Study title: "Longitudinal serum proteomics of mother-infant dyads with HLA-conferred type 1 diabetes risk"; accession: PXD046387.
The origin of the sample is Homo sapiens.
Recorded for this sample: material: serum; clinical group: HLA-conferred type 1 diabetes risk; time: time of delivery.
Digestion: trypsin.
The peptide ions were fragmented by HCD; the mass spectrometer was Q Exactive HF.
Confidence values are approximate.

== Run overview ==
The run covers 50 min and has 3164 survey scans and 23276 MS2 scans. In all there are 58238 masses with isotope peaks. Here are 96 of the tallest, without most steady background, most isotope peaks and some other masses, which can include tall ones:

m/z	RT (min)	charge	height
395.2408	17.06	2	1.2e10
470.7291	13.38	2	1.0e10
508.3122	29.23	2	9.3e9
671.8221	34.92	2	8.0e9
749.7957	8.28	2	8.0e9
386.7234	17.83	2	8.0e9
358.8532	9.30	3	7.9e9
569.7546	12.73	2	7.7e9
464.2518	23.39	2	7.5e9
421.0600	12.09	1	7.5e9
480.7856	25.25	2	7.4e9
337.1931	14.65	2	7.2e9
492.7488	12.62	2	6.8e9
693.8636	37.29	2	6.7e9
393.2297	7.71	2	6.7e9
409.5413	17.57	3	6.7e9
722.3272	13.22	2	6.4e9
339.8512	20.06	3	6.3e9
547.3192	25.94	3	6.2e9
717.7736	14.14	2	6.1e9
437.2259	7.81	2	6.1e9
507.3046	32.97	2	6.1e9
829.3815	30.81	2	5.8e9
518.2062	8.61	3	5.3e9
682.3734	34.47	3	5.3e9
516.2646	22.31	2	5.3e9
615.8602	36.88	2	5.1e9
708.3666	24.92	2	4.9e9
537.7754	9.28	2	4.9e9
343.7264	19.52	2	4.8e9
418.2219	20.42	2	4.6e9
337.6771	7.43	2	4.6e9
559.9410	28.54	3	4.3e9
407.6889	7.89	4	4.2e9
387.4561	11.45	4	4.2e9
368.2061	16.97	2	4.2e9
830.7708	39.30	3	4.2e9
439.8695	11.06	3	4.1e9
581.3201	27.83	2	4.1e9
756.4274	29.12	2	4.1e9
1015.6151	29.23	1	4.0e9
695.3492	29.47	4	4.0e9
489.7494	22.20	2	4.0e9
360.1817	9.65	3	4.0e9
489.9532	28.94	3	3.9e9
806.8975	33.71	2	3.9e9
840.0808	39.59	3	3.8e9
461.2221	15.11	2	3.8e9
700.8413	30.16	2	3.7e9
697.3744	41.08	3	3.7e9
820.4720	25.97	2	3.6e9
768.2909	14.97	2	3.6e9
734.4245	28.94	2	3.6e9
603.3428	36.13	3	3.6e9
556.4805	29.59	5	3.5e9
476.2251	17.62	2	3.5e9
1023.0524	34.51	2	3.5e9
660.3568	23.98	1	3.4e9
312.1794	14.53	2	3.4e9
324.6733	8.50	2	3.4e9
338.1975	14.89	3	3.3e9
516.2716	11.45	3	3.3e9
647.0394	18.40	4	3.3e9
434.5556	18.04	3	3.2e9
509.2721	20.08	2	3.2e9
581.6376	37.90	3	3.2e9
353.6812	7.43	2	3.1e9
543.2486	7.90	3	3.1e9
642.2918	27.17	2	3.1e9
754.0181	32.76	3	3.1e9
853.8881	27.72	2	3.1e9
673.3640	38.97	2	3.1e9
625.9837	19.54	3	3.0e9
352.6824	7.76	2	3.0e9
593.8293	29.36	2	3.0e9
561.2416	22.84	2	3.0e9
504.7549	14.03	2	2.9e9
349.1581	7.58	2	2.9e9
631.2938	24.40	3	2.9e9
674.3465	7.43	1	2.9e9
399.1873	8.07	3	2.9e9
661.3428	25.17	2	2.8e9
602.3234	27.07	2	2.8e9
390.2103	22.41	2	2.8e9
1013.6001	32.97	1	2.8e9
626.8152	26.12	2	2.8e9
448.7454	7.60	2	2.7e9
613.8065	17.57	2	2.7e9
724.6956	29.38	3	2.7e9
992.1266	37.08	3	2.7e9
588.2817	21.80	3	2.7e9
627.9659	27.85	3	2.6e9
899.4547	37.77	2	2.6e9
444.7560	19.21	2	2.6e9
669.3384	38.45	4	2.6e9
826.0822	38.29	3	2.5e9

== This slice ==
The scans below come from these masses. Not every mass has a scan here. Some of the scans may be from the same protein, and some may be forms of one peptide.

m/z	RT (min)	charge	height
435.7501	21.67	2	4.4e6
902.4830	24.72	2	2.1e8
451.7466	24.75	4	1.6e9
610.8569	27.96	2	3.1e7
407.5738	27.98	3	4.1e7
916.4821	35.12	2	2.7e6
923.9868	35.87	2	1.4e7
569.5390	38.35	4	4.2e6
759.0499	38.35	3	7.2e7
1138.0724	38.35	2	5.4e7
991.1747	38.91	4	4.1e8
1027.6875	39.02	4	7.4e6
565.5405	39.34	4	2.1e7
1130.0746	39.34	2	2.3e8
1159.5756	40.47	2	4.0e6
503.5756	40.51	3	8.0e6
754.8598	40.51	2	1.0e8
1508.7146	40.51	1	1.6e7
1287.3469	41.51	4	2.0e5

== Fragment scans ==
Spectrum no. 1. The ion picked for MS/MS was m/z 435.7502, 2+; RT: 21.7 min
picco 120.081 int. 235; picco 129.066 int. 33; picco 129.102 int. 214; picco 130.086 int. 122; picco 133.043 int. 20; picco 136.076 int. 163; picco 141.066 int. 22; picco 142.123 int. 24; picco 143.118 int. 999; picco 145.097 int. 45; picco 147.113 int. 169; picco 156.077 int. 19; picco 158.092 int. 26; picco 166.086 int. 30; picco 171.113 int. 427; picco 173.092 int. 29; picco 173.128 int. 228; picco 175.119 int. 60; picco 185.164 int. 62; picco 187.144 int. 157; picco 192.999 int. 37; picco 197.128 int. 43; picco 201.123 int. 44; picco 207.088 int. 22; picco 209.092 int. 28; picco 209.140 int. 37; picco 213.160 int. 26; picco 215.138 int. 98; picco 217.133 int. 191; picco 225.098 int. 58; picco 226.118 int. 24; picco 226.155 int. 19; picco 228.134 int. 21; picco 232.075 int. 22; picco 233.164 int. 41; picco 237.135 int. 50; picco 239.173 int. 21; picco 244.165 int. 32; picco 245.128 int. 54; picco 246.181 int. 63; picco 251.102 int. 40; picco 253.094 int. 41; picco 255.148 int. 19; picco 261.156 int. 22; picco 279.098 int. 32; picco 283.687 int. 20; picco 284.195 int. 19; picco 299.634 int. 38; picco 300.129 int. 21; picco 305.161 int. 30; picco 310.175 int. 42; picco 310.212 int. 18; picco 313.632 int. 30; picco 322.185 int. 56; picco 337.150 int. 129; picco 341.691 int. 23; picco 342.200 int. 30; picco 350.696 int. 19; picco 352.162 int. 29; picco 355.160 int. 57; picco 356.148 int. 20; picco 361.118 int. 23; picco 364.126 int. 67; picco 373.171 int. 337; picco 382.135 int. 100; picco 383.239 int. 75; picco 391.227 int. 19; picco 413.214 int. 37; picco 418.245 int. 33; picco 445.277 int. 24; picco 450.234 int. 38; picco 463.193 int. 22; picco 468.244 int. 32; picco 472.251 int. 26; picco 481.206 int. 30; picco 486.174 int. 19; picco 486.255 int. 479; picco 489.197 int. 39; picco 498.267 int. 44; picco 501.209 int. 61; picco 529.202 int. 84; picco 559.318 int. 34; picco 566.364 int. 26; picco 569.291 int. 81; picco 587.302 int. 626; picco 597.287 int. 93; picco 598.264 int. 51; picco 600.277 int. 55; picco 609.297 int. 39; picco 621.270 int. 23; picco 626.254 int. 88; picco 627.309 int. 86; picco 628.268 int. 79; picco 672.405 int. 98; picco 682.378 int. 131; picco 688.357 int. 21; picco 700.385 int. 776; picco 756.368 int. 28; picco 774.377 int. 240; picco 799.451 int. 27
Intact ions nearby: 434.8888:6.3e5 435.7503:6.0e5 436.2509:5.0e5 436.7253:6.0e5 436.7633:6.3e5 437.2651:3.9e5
Candidate sequences: {"AVLTID[-18.0106]EK": 0.60, "AVLTIDE[-18.0106]K": 0.25}
The site of the modification is ambiguous.
Fragment matches, assuming the first: 129.102 = y1-H2O, 130.086 = y1-NH3, 143.118 = a2, 147.113 = y1, 171.113 = b2, 185.164 = internal VL-CO, 187.144 = internal LT-CO, 197.128 = internal LT-H2O, 213.160 = internal VL, 215.138 = internal LT, 284.195 = b3, 341.691 = y6-H2O++, 350.696 = y6++, 355.160 = y3-H2O, 356.148 = y3-NH3, 373.171 = y3, 391.227 = y7-H2O++, 468.244 = y4-H2O, 486.255 = y4, 569.291 = y5-H2O, 587.302 = y5, 682.378 = y6-H2O, 700.385 = y6, 799.451 = y7

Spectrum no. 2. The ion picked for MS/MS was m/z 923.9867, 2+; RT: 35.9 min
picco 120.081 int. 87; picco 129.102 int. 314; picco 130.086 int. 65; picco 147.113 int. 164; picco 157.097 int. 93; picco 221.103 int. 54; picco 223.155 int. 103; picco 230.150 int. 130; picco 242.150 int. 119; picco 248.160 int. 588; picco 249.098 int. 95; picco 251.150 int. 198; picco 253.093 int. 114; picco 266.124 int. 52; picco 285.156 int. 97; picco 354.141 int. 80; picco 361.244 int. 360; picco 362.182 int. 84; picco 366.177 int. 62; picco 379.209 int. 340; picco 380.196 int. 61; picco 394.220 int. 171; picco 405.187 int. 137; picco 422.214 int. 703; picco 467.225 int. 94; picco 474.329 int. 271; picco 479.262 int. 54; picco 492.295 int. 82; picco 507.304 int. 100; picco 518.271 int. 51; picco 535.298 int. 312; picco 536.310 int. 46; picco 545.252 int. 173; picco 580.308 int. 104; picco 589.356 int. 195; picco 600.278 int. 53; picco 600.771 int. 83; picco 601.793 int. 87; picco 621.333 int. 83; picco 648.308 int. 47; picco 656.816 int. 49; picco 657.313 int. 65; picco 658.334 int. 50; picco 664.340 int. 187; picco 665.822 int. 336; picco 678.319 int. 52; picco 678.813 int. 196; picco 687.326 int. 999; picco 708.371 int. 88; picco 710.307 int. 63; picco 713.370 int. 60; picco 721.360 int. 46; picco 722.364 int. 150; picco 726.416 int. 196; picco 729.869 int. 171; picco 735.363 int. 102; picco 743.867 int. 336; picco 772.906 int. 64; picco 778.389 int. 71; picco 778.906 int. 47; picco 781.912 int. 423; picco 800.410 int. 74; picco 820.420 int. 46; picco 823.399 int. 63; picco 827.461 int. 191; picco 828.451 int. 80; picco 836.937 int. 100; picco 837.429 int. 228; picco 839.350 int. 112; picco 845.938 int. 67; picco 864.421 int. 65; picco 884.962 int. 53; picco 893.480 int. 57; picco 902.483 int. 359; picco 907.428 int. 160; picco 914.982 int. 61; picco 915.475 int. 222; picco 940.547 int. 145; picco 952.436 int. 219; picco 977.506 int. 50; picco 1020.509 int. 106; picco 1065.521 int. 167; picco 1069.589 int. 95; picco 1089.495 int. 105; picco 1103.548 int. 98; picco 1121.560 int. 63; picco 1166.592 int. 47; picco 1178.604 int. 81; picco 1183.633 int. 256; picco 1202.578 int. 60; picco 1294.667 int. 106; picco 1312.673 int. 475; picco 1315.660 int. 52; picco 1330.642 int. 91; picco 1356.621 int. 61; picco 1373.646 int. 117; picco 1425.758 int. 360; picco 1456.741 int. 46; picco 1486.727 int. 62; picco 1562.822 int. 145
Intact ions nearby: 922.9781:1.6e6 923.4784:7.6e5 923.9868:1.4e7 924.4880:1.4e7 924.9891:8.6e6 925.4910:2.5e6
Candidate sequences: {"[+43.0058]-LQHLENELTHDIITK": 0.80}
Fragment matches: 129.102 = a1, 130.086 = y1-NH3, 147.113 = y1, 157.097 = b1, 223.155 = internal HL-CO, 230.150 = y2-H2O, 248.160 = y2, 251.150 = internal HL, 253.093 = internal HD, 266.124 = internal QH, 285.156 = b2, 354.141 = internal THD, 361.244 = y3, 362.182 = internal HLE-H2O, 366.177 = internal HDI, 379.209 = internal QHL, 380.196 = internal HLE, 394.220 = a3, 405.187 = b3-NH3, 422.214 = b3, 467.225 = internal LTHD, 474.329 = y4, 479.262 = internal HDII, 507.304 = a4, 518.271 = b4-NH3, 535.298 = b4, 589.356 = y5, 664.340 = b5, 678.319 = b11-H2O++, 678.813 = b11-NH3++, 687.326 = b11++, 726.416 = y6, 743.867 = b12++, 772.906 = y13-H2O++, 778.389 = b6, 781.912 = y13++, 800.410 = b13++, 827.461 = y7, 836.937 = y14-H2O++, 837.429 = y14-NH3++, 845.938 = y14++, 907.428 = b7, 914.982 = prec-H2O++, 915.475 = prec-NH3++, 940.547 = y8, 1020.509 = b8, 1069.589 = y9, 1103.548 = b9-H2O, 1121.560 = b9, 1183.633 = y10, 1294.667 = y11-H2O, 1312.673 = y11, 1356.621 = b11-NH3, 1373.646 = b11, 1425.758 = y12, 1486.727 = b12, 1562.822 = y13

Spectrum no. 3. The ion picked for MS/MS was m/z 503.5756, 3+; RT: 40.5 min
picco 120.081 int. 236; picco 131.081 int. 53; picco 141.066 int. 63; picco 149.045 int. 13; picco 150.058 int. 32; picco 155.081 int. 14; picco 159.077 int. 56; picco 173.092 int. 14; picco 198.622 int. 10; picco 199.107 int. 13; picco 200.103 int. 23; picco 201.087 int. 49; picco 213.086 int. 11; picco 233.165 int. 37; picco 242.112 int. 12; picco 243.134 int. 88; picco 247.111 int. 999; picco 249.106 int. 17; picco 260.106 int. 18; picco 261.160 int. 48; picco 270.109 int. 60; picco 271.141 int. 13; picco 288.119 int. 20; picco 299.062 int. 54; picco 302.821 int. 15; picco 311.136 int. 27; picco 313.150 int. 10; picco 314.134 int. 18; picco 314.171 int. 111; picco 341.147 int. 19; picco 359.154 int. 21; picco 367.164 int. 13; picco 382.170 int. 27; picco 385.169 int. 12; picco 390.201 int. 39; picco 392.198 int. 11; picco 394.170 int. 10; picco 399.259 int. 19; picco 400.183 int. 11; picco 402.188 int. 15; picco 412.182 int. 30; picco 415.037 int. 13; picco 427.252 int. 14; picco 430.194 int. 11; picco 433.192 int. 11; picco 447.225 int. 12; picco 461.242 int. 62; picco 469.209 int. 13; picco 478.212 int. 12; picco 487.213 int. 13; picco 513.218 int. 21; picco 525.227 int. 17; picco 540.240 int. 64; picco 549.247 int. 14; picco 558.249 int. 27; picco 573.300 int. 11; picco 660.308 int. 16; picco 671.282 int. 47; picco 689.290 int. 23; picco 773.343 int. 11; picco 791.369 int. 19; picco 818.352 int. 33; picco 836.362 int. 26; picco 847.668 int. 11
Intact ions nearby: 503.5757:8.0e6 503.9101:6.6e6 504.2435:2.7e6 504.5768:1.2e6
Candidate sequences: {"GTEAAGAMFLEAIPM": 0.99}
Fragment matches: 120.081 = Imm-F, 131.081 = a2, 141.066 = b2-H2O, 150.058 = y1, 159.077 = b2, 173.092 = internal EA-CO, 200.103 = internal AAG, 201.087 = internal EA, 233.165 = internal FL-CO, 243.134 = internal LE, 247.111 = y2, 260.106 = internal GAM, 261.160 = internal FL, 270.109 = b3-H2O, 271.141 = internal AAGA, 288.119 = b3, 314.171 = internal LEA, 341.147 = b4-H2O, 359.154 = b4, 390.201 = internal FLE, 392.198 = internal MFL, 412.182 = b5-H2O, 427.252 = internal LEAI, 430.194 = b5, 461.242 = internal FLEA, 469.209 = b6-H2O, 487.213 = b6, 540.240 = b7-H2O, 558.249 = b7, 671.282 = b8-H2O, 689.290 = b8, 818.352 = b9-H2O, 836.362 = b9

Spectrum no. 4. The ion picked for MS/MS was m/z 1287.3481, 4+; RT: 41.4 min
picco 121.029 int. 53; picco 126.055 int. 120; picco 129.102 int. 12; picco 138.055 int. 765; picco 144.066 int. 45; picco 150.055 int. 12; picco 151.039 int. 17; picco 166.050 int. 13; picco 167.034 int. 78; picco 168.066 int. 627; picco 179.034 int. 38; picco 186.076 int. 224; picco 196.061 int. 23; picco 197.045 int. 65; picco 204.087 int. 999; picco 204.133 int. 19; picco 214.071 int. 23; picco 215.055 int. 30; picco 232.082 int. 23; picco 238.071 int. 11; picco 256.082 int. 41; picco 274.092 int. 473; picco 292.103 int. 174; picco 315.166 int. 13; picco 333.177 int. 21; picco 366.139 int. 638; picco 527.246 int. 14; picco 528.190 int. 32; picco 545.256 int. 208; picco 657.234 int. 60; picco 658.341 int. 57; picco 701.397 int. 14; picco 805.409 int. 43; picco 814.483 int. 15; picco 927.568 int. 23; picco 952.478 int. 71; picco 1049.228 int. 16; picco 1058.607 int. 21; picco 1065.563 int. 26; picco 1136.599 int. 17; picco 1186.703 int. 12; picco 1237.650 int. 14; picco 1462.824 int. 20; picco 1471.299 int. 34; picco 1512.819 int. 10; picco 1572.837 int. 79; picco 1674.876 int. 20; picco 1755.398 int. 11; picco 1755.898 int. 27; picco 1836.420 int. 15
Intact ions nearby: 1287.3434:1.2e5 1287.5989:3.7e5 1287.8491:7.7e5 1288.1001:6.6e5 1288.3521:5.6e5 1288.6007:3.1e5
Candidate sequences: {"KLSSWVLLMKYLGN[+2204.7724]ATAIFFLPDEGK": 0.90}
Fragment matches: 129.102 = y1-H2O, 138.055 = HexNAc fragment oxonium, 144.066 = HexNAc fragment oxonium, 168.066 = HexNAc-2H2O oxonium, 186.076 = HexNAc-H2O oxonium, 204.087 = HexNAc oxonium, 204.133 = y2, 274.092 = NeuAc-H2O oxonium, 292.103 = NeuAc oxonium, 315.166 = y3-H2O, 333.177 = y3, 366.139 = HexHexNAc oxonium, 527.246 = y5-H2O, 528.190 = Hex2HexNAc oxonium, 545.256 = y5, 657.234 = HexHexNAcNeuAc oxonium, 658.341 = y6, 701.397 = b6, 805.409 = y7, 814.483 = b7, 927.568 = b8, 952.478 = y8, 1058.607 = b9, 1065.563 = y9, 1136.599 = y10, 1186.703 = b10, 1237.650 = y11, 1471.299 = Y0++, 1572.837 = Y1++, 1755.398 = Y3++, 1755.898 = y16, 1836.420 = Y4++

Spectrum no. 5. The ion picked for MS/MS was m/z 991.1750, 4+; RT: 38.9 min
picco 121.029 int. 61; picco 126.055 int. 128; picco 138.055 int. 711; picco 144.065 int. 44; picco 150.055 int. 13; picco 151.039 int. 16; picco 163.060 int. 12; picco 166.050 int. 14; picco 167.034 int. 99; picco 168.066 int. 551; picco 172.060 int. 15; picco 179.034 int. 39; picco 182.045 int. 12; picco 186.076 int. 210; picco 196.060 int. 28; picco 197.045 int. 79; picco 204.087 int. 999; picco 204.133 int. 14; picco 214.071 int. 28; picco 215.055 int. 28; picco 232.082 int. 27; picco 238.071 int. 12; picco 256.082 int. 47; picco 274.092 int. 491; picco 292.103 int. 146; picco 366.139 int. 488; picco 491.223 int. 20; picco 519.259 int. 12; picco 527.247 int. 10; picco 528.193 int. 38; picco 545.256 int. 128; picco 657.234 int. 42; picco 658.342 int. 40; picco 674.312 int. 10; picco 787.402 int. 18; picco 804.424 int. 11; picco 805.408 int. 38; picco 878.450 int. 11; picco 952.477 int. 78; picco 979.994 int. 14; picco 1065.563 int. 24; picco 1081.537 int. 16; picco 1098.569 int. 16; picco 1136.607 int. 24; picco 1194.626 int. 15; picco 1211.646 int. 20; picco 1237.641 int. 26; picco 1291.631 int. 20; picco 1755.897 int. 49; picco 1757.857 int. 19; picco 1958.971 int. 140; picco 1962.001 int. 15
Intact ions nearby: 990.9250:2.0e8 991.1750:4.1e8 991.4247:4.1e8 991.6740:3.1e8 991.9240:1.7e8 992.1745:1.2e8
Candidate sequences: {"YLGN[+2204.7724]ATAIFFLPDEGK as its M+1 isotope": 0.90}
Fragment matches: 138.055 = HexNAc fragment oxonium, 144.065 = HexNAc fragment oxonium, 168.066 = HexNAc-2H2O oxonium, 186.076 = HexNAc-H2O oxonium, 204.087 = HexNAc oxonium, 204.133 = y2, 274.092 = NeuAc-H2O oxonium, 292.103 = NeuAc oxonium, 366.139 = HexHexNAc oxonium, 519.259 = b5, 527.247 = y5-H2O, 528.193 = Hex2HexNAc oxonium, 545.256 = y5, 657.234 = HexHexNAcNeuAc oxonium, 658.342 = y6, 674.312 = b7-NH3, 787.402 = b8-NH3, 804.424 = b8, 805.408 = y7, 878.450 = Y0++, 952.477 = y8, 979.994 = Y1++, 1065.563 = y9, 1081.537 = b10-NH3, 1098.569 = b10, 1136.607 = y10, 1194.626 = b11-NH3, 1211.646 = b11, 1237.641 = y11, 1755.897 = Y0, 1958.971 = Y1

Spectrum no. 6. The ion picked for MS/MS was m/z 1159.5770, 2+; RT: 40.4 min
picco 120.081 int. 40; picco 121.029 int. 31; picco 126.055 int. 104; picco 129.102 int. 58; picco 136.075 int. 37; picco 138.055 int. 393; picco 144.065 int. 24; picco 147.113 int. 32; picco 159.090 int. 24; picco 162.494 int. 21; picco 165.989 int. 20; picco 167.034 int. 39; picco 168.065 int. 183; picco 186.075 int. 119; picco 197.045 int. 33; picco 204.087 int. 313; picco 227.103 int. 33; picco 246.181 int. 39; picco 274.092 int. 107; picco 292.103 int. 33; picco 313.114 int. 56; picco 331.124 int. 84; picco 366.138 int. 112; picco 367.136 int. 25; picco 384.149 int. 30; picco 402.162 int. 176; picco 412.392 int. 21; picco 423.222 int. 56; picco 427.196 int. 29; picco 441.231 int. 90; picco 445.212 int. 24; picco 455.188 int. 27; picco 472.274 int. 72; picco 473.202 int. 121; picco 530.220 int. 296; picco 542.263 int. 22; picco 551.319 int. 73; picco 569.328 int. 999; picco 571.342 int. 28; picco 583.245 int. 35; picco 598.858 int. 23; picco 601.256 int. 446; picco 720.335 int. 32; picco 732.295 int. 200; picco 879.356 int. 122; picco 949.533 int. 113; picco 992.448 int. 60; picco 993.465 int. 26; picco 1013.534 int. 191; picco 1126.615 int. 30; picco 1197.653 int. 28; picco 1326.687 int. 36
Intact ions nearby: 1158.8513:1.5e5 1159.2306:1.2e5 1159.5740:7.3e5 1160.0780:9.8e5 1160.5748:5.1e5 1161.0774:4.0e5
Candidate sequences: {"[+43.0058]-GTEAAGAMFLEAIPM[+15.9949]SIPPEVK": 0.85}
Fragment matches: 120.081 = Imm-F, 129.102 = y1-H2O, 147.113 = y1, 227.103 = internal PE, 246.181 = y2, 313.114 = b3-H2O, 331.124 = b3, 384.149 = b4-H2O, 402.162 = b4, 423.222 = internal PPEV, 445.212 = internal IPM[+15.9949]S, 455.188 = b5-H2O, 472.274 = y4, 473.202 = b5, 530.220 = b6, 542.263 = internal PM[+15.9949]SIP, 551.319 = y5-H2O, 569.328 = y5, 583.245 = b7-H2O, 601.256 = b7, 732.295 = b8, 879.356 = b9, 949.533 = y9-CH4SO, 992.448 = b10, 1013.534 = y9, 1126.615 = y10, 1197.653 = y11, 1326.687 = y12

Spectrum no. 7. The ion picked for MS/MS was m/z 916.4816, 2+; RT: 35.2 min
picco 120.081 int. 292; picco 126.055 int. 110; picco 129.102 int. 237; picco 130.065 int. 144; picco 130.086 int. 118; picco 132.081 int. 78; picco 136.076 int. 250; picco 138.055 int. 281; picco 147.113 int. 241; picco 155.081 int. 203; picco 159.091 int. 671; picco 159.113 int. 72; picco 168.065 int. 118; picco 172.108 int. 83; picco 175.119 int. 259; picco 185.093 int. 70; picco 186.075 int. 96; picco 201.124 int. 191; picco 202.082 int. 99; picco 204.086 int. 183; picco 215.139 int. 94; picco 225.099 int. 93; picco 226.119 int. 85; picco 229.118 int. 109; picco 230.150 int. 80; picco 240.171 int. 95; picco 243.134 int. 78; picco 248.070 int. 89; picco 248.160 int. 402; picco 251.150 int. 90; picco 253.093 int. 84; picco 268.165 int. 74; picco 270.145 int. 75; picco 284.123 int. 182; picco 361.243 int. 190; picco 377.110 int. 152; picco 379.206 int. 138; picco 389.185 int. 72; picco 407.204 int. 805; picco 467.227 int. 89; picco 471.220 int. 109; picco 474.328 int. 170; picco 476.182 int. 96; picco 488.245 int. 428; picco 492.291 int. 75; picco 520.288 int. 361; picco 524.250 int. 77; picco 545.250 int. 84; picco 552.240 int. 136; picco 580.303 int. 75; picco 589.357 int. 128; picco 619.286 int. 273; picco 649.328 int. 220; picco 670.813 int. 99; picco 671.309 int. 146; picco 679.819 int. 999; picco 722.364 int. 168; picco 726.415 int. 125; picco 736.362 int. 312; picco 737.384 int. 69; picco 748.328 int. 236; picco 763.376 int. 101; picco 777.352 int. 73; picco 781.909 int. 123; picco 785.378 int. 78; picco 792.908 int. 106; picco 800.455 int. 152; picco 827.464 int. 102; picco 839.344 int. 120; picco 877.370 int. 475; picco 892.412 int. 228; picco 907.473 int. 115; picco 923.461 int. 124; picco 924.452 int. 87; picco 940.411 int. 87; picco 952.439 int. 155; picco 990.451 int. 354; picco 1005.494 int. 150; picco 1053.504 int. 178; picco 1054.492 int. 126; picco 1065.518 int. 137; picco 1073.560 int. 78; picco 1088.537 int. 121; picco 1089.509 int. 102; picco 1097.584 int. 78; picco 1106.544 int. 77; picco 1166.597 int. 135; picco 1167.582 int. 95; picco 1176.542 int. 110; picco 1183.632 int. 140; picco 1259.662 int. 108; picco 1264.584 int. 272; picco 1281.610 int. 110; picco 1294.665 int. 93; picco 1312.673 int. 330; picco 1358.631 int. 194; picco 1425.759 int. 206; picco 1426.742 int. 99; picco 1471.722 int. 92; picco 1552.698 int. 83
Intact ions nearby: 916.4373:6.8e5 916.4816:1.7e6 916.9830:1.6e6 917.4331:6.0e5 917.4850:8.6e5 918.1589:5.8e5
Candidate sequences: {"[+27.9949]-LQHLENELTHDIITK": 0.65}
Fragment matches: 129.102 = y1-H2O, 130.086 = y1-NH3, 147.113 = y1, 201.124 = internal DI-CO, 215.139 = internal LT, 225.099 = internal HD-CO, 229.118 = internal DI, 230.150 = y2-H2O, 243.134 = internal LE, 248.160 = y2, 251.150 = internal HL, 253.093 = internal HD, 270.145 = b2, 361.243 = y3, 379.206 = a3, 407.204 = b3, 467.227 = internal LTHD, 474.328 = y4, 492.291 = a4, 520.288 = b4, 589.357 = y5, 649.328 = b5, 670.813 = b11-H2O++, 671.309 = b11-NH3++, 679.819 = b11++, 726.415 = y6, 736.362 = b12++, 763.376 = b6, 781.909 = y13++, 792.908 = b13++, 827.464 = y7, 892.412 = b7, 907.473 = prec-H2O++, 1005.494 = b8, 1088.537 = b9-H2O, 1106.544 = b9, 1166.597 = y10-NH3, 1183.632 = y10, 1294.665 = y11-H2O, 1312.673 = y11, 1358.631 = b11, 1425.759 = y12, 1471.722 = b12

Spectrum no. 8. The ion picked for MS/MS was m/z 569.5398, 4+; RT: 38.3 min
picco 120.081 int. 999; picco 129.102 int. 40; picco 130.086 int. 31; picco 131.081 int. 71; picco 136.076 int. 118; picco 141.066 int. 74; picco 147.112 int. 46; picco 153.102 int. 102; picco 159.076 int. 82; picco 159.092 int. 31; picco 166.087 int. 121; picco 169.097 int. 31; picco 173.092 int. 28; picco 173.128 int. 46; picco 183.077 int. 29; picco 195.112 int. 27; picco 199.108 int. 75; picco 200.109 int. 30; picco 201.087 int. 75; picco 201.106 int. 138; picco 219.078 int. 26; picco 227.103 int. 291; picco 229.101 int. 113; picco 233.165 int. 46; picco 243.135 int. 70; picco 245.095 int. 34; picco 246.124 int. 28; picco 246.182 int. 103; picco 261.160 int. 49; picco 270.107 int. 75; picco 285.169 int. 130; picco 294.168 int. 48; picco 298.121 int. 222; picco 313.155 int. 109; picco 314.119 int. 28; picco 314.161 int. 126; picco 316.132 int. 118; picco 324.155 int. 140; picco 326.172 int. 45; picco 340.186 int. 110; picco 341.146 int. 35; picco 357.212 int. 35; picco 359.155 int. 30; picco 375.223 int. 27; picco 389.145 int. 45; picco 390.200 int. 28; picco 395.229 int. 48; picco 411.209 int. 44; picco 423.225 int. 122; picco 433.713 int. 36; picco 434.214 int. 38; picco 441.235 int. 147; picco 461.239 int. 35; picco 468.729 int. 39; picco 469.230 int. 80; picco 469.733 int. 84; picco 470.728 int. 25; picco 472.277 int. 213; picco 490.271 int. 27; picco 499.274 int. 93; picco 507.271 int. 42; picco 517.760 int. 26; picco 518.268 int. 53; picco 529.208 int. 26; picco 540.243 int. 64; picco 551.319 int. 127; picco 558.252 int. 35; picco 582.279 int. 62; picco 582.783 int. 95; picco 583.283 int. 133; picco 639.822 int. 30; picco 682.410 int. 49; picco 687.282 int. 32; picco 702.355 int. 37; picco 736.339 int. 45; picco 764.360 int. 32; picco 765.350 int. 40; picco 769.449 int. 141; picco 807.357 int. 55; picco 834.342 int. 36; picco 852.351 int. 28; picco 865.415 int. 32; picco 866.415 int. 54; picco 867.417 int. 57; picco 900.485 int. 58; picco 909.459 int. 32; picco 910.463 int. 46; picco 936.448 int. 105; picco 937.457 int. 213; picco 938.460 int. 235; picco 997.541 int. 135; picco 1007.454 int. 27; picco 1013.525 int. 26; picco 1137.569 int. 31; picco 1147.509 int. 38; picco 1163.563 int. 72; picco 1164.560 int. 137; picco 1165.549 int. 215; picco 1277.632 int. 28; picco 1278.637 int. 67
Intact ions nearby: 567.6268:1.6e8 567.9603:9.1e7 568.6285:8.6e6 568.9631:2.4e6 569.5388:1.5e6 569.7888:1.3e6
Against scan 6, the neutral mass is about 43.01 Da lighter. Shared peaks include scan 6's y1, y2 and y4. Shifted by that mass: that scan's b4 to 359.155, b7 to 558.252.
Candidate sequences: {"GTEAAGAM[+15.9949]FLEAIPMSIPPEVK": 0.99}
Fragment matches: 120.081 = Imm-F, 129.102 = y1-H2O, 130.086 = y1-NH3, 131.081 = a2, 141.066 = b2-H2O, 147.112 = y1, 159.076 = b2, 246.182 = y2, 270.107 = b3-H2O, 285.169 = y5++, 298.121 = internal PMS-H2O, 316.132 = internal PMS, 324.155 = internal PPE, 326.172 = internal PEV, 341.146 = b4-H2O, 357.212 = y3-H2O, 359.155 = b4, 375.223 = y3, 390.200 = internal FLE, 395.229 = internal SIPP, 423.225 = internal PPEV, 461.239 = internal FLEA, 472.277 = y4, 490.271 = y9-H2O++, 499.274 = y9++, 540.243 = b7-H2O, 551.319 = y5-H2O, 558.252 = b7, 682.410 = y6, 687.282 = b8-H2O, 769.449 = y7, 834.342 = b9-H2O, 852.351 = b9, 900.485 = y8, 997.541 = y9, 1147.509 = b12-H2O

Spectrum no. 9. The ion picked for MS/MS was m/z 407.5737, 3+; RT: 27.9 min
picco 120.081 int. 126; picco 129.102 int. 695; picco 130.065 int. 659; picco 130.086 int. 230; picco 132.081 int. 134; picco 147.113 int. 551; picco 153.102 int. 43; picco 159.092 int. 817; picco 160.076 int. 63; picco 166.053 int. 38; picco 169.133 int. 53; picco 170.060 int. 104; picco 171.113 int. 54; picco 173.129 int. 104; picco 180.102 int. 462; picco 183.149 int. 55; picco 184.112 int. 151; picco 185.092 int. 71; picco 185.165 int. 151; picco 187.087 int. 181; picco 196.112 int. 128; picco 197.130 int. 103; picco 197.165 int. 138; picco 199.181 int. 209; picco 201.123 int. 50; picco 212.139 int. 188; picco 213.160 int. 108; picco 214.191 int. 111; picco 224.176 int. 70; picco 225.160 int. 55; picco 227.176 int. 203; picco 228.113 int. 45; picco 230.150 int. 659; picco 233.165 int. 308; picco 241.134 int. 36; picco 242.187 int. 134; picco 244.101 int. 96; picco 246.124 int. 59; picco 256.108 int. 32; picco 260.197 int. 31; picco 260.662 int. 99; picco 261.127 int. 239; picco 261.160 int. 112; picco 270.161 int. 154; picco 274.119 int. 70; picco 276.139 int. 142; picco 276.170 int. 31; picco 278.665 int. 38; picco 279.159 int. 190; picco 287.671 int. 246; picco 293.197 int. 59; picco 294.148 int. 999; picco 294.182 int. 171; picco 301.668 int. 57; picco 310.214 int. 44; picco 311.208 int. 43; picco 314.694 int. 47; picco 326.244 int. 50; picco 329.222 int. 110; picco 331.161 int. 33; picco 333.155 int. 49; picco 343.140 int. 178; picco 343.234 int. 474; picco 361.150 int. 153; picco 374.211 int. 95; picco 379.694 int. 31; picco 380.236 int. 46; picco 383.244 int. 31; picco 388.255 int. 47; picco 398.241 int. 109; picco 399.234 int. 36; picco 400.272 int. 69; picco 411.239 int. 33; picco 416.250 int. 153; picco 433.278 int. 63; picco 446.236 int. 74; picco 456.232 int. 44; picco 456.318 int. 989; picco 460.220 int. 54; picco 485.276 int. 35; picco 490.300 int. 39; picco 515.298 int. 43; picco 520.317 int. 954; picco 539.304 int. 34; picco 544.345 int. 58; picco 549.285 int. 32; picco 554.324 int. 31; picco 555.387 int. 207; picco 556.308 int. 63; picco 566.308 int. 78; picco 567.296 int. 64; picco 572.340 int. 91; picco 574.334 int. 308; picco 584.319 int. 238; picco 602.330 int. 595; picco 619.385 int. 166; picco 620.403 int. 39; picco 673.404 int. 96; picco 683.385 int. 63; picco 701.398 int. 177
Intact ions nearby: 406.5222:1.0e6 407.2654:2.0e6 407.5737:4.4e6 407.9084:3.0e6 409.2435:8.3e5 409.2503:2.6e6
Candidate sequences: {"KLSSWVLLM[+15.9949]K": 0.99}
Fragment matches: 129.102 = y1-H2O, 130.086 = y1-NH3, 147.113 = y1, 159.092 = Imm-W, 214.191 = a2, 224.176 = b2-H2O, 225.160 = b2-NH3, 230.150 = y2-CH4SO, 242.187 = b2, 260.662 = y4++, 276.139 = y2-H2O, 294.148 = y2, 301.668 = b5++, 311.208 = b3-H2O, 326.244 = internal VLL, 329.222 = b3, 343.140 = internal SSW-H2O, 343.234 = y3-CH4SO, 361.150 = internal SSW, 374.211 = internal LLM[+15.9949], 388.255 = a4, 398.241 = b4-H2O, 399.234 = b7-NH3++, 416.250 = b4, 456.318 = y4-CH4SO, 460.220 = internal SSWV, 520.317 = y4, 555.387 = y5-CH4SO, 574.334 = a5, 584.319 = b5-H2O, 602.330 = b5, 619.385 = y5, 673.404 = a6, 683.385 = b6-H2O, 701.398 = b6

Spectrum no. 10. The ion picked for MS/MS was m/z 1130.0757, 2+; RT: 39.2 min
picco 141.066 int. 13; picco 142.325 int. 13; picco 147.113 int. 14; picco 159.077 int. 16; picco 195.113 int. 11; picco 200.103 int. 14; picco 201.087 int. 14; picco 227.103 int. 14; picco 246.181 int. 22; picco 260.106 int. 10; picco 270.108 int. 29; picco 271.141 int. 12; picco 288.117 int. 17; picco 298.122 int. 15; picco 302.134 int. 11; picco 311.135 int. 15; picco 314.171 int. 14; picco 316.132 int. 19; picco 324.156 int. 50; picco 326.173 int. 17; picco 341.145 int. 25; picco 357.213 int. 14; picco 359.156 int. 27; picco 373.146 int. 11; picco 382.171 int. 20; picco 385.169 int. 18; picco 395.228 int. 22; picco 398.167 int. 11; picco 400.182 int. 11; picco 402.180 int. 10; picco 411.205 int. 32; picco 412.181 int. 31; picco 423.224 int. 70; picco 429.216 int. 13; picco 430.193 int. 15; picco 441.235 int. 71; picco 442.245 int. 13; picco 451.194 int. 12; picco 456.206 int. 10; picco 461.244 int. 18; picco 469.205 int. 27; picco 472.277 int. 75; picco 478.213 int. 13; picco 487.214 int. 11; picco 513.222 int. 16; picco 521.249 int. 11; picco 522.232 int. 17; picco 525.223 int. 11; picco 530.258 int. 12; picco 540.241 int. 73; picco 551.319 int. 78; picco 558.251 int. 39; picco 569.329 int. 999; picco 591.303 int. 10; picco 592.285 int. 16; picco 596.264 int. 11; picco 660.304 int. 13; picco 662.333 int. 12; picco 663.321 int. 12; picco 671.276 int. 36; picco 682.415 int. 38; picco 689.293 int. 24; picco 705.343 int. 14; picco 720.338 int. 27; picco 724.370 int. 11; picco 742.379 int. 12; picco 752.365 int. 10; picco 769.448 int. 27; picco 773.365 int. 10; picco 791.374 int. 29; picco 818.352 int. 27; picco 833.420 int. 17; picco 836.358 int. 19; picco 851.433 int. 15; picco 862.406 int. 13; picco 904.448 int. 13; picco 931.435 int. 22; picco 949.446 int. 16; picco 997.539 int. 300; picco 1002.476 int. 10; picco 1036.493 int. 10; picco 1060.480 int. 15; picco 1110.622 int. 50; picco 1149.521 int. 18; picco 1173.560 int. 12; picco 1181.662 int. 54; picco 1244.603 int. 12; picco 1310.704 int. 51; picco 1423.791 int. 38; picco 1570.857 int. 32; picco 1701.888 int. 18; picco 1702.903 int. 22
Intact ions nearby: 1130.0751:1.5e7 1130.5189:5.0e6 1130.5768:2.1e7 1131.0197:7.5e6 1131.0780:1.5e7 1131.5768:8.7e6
Relative to scan 8, the neutral mass is about 15.99 Da lighter. Recurring here: that scan's b4, b7, y1, y2, y4, y6, y7 and y9. Shifted by that mass: that scan's b9 to 836.358.
Candidate sequences: {"GTEAAGAMFLEAIPMSIPPEVK": 0.99}
Fragment matches: 141.066 = b2-H2O, 147.113 = y1, 159.077 = b2, 195.113 = internal PP, 200.103 = internal AAG, 201.087 = internal EA, 227.103 = internal PE, 246.181 = y2, 260.106 = internal GAM, 270.108 = b3-H2O, 271.141 = internal AAGA, 288.117 = b3, 298.122 = internal PMS-H2O, 302.134 = internal TEA, 314.171 = internal LEA, 316.132 = internal PMS, 324.156 = internal PPE, 326.173 = internal PEV, 341.145 = b4-H2O, 357.213 = y3-H2O, 359.156 = b4, 395.228 = internal SIPP, 412.181 = b5-H2O, 423.224 = internal PPEV, 429.216 = internal IPMS, 430.193 = b5, 469.205 = b6-H2O, 472.277 = y4, 487.214 = b6, 530.258 = a7, 540.241 = b7-H2O, 551.319 = y5-H2O, 558.251 = b7, 569.329 = y5, 671.276 = b8-H2O, 682.415 = y6, 689.293 = b8, 769.448 = y7, 818.352 = b9-H2O, 836.358 = b9, 931.435 = b10-H2O, 949.446 = b10, 997.539 = y9, 1060.480 = b11-H2O, 1110.622 = y10, 1149.521 = b12, 1181.662 = y11, 1244.603 = b13-H2O, 1310.704 = y12, 1423.791 = y13, 1570.857 = y14, 1701.888 = y15, 1702.903 = y15 M+1

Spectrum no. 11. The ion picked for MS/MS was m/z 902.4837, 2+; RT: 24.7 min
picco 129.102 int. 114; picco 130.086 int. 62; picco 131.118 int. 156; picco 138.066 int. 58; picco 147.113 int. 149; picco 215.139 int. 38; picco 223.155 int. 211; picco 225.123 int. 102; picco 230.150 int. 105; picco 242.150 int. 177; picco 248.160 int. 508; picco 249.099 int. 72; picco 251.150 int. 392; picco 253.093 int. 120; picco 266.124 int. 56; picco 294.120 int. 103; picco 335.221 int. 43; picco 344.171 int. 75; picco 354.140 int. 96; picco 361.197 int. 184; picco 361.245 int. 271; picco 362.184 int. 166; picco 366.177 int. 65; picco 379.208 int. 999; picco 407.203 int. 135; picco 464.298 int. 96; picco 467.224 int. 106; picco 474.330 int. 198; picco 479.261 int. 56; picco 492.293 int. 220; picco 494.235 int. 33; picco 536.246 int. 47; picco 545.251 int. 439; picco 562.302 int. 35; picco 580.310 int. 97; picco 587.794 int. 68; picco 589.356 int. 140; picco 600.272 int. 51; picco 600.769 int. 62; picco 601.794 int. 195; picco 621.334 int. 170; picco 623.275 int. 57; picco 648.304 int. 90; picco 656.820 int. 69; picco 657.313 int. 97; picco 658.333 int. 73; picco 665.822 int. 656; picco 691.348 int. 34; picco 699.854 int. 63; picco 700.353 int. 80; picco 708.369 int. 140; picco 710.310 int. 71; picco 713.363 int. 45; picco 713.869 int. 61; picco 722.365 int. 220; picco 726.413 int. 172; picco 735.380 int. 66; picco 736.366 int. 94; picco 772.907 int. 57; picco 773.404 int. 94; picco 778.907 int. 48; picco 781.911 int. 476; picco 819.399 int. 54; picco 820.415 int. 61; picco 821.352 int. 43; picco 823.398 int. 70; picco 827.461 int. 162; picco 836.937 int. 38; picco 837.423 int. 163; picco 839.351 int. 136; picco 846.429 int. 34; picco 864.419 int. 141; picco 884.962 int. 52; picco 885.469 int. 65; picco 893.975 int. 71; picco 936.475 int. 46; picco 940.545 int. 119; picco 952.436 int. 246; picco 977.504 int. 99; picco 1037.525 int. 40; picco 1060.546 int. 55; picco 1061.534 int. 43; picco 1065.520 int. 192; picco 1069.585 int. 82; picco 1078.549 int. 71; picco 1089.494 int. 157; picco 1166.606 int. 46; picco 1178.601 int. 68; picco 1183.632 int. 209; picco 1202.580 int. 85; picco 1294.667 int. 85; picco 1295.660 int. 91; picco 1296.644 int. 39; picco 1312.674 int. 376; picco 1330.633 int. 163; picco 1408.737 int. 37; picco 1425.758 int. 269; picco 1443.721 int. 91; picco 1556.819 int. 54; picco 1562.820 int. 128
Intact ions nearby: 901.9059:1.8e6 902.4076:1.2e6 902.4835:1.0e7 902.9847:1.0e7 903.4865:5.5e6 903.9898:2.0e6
Candidate sequences: {"LQHLENELTHDIITK": 0.99}
Fragment matches: 129.102 = y1-H2O, 130.086 = y1-NH3, 147.113 = y1, 215.139 = internal LT, 223.155 = internal HL-CO, 225.123 = b2-NH3, 230.150 = y2-H2O, 242.150 = b2, 248.160 = y2, 251.150 = internal HL, 253.093 = internal HD, 266.124 = internal QH, 354.140 = internal THD, 361.197 = b3-H2O, 361.245 = y3, 362.184 = b3-NH3, 366.177 = internal HDI, 379.208 = b3, 464.298 = a4, 467.224 = internal LTHD, 474.330 = y4, 479.261 = internal HDII, 492.293 = b4, 494.235 = internal HLEN, 589.356 = y5, 621.334 = b5, 656.820 = b11-H2O++, 657.313 = b11-NH3++, 665.822 = b11++, 713.363 = b12-H2O++, 713.869 = b12-H2O++ M+1, 722.365 = b12++, 726.413 = y6, 735.380 = b6, 772.907 = y13-H2O++, 773.404 = y13-NH3++, 778.907 = b13++, 781.911 = y13++, 827.461 = y7, 836.937 = y14-H2O++, 837.423 = y14-NH3++, 864.419 = b7, 893.975 = prec-NH3++, 940.545 = y8, 977.504 = b8, 1060.546 = b9-H2O, 1061.534 = b9-NH3, 1069.585 = y9, 1078.549 = b9, 1166.606 = y10-NH3, 1183.632 = y10, 1294.667 = y11-H2O, 1295.660 = y11-H2O M+1, 1312.674 = y11, 1330.633 = b11, 1408.737 = y12-NH3, 1425.758 = y12, 1443.721 = b12, 1556.819 = b13, 1562.820 = y13

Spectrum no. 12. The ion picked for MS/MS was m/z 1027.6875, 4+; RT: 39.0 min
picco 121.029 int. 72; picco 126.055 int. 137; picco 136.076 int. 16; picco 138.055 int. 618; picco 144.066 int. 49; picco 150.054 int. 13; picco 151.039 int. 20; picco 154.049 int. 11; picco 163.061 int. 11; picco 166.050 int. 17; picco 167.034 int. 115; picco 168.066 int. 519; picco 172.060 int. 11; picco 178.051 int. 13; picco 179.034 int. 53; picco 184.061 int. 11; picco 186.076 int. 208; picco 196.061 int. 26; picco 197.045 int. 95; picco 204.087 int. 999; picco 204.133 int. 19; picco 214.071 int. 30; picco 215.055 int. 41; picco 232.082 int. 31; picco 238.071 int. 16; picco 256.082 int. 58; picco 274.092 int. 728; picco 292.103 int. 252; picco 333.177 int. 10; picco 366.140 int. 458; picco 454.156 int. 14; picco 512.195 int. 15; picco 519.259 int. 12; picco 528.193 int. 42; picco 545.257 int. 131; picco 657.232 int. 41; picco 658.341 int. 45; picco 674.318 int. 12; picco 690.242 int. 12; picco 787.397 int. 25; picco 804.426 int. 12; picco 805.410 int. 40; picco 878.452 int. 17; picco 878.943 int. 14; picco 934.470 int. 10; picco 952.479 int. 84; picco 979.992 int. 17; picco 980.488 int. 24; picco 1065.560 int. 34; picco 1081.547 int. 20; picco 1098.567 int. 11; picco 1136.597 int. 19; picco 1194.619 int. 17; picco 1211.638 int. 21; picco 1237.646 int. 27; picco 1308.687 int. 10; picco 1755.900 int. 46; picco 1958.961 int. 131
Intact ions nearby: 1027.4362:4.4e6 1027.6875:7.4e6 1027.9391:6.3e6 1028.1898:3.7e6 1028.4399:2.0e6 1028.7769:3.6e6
Candidate sequences: {"YLGN[+2350.8304]ATAIFFLPDEGK as its M+1 isotope": 0.90}
Fragment matches: 136.076 = Imm-Y, 138.055 = HexNAc fragment oxonium, 144.066 = HexNAc fragment oxonium, 168.066 = HexNAc-2H2O oxonium, 186.076 = HexNAc-H2O oxonium, 204.087 = HexNAc oxonium, 204.133 = y2, 274.092 = NeuAc-H2O oxonium, 292.103 = NeuAc oxonium, 333.177 = y3, 366.140 = HexHexNAc oxonium, 512.195 = HexHexNAcFuc oxonium, 519.259 = b5, 528.193 = Hex2HexNAc oxonium, 545.257 = y5, 657.232 = HexHexNAcNeuAc oxonium, 658.341 = y6, 674.318 = b7-NH3, 787.397 = b8-NH3, 804.426 = b8, 805.410 = y7, 878.452 = Y0++, 934.470 = b9-NH3, 952.479 = y8, 979.992 = Y1++, 980.488 = Y1++ M+1, 1065.560 = y9, 1081.547 = b10-NH3, 1098.567 = b10, 1136.597 = y10, 1194.619 = b11-NH3, 1211.638 = b11, 1237.646 = y11, 1308.687 = b12, 1755.900 = Y0, 1958.961 = Y1

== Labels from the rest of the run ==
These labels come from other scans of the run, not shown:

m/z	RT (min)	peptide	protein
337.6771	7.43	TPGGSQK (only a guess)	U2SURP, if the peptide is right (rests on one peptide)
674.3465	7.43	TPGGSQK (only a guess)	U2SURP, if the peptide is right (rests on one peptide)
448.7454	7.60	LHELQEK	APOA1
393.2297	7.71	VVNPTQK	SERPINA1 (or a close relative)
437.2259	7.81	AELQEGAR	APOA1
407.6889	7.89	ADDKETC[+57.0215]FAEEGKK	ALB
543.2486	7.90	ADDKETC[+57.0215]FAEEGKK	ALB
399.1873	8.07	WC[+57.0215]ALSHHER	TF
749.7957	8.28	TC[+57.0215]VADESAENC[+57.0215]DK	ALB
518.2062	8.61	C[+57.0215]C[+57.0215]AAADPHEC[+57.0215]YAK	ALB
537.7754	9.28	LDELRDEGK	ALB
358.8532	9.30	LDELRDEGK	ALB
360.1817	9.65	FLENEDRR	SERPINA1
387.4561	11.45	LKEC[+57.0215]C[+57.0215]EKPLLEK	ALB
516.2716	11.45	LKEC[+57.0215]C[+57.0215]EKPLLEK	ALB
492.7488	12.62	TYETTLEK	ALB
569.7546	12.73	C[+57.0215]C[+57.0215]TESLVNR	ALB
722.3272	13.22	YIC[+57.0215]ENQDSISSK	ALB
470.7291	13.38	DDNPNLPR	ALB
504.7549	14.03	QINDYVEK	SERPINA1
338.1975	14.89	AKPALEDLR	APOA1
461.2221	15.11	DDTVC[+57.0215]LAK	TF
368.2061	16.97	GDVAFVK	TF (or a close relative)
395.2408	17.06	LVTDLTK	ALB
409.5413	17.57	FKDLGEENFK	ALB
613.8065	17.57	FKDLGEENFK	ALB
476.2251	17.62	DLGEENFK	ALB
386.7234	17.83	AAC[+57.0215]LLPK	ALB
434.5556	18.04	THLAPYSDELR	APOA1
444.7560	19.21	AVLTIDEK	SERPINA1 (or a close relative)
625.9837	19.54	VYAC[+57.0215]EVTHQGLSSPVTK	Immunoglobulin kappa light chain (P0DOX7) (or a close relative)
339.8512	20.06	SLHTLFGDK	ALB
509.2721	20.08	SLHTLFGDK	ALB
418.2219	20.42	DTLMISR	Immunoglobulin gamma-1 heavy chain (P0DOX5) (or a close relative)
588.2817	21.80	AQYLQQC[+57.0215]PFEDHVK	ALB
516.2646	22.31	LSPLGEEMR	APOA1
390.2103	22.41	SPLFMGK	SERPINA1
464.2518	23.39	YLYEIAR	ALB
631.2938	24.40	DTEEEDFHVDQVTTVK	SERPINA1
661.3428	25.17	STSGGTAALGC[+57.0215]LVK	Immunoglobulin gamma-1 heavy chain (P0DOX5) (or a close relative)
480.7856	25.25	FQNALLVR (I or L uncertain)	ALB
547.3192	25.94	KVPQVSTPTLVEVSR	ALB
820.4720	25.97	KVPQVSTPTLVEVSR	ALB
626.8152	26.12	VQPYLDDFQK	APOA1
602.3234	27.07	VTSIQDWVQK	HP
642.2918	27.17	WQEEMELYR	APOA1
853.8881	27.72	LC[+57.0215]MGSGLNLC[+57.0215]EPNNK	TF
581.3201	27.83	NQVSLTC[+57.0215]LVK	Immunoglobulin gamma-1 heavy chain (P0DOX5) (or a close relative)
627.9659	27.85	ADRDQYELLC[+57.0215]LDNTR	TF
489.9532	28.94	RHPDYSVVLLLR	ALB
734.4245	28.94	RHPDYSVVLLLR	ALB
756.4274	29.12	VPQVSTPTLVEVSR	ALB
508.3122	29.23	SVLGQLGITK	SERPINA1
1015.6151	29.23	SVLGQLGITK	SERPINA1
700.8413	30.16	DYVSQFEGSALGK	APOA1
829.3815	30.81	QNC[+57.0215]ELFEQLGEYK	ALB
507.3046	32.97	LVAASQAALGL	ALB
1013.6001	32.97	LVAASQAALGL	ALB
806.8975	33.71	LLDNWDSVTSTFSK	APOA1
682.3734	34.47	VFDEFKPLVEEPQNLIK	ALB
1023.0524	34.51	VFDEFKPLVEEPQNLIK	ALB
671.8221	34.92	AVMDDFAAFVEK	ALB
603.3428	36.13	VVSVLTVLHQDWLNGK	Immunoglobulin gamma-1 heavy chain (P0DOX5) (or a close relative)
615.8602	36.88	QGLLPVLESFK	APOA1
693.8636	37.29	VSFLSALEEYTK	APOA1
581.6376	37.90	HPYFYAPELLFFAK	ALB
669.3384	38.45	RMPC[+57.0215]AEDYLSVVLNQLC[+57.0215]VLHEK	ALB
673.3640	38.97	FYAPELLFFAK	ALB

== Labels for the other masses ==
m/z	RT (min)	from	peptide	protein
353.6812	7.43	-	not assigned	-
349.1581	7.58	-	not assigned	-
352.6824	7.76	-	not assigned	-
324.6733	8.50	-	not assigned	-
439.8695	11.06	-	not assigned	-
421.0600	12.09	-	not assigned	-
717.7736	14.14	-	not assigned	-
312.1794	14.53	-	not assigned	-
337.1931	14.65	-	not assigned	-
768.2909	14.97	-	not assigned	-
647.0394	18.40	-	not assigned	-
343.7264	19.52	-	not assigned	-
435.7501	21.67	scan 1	AVLTID[-18.0106]EK (site uncertain)	SERPINA1 (or a close relative)
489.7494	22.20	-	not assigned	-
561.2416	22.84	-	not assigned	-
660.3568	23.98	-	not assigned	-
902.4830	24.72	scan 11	LQHLENELTHDIITK	SERPINA1
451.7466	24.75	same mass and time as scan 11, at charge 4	LQHLENELTHDIITK	SERPINA1
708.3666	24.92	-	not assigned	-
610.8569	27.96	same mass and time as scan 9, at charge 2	KLSSWVLLM[+15.9949]K	SERPINA1
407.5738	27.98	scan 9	KLSSWVLLM[+15.9949]K	SERPINA1
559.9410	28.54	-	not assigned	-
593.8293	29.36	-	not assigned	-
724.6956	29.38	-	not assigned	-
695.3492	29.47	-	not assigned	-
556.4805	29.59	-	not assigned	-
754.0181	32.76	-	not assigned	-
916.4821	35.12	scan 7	[+27.9949]-LQHLENELTHDIITK (uncertain)	SERPINA1, if the peptide is right
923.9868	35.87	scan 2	[+43.0058]-LQHLENELTHDIITK (uncertain)	SERPINA1, if the peptide is right
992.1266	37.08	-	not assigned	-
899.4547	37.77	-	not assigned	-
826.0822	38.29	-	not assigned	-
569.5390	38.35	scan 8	GTEAAGAM[+15.9949]FLEAIPMSIPPEVK	SERPINA1
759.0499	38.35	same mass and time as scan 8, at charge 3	GTEAAGAM[+15.9949]FLEAIPMSIPPEVK	SERPINA1
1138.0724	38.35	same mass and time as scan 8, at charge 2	GTEAAGAM[+15.9949]FLEAIPMSIPPEVK	SERPINA1
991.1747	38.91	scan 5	YLGN[+2204.7724]ATAIFFLPDEGK as its M+1 isotope	SERPINA1
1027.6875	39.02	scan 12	YLGN[+2350.8304]ATAIFFLPDEGK as its M+1 isotope	SERPINA1
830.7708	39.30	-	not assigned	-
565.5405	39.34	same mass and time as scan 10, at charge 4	GTEAAGAMFLEAIPMSIPPEVK	SERPINA1
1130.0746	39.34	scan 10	GTEAAGAMFLEAIPMSIPPEVK	SERPINA1
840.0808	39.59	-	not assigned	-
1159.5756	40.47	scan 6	[+43.0058]-GTEAAGAMFLEAIPM[+15.9949]SIPPEVK	SERPINA1
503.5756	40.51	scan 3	GTEAAGAMFLEAIPM	SERPINA1
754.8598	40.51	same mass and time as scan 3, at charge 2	GTEAAGAMFLEAIPM	SERPINA1
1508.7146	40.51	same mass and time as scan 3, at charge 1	GTEAAGAMFLEAIPM	SERPINA1
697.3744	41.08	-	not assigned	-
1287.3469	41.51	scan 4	KLSSWVLLMKYLGN[+2204.7724]ATAIFFLPDEGK	SERPINA1

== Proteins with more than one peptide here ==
- Scans 1, 3, 4, 5, 6, 8, 9, 10, 11 and 12: 7 peptides of Alpha-1-antitrypsin (SERPINA1, P01009). These scans cover residues 258-298 and 360-389 of its 418 residues. 1 of the peptides could also come from a close relative. Scans 2 and 7 may belong here too.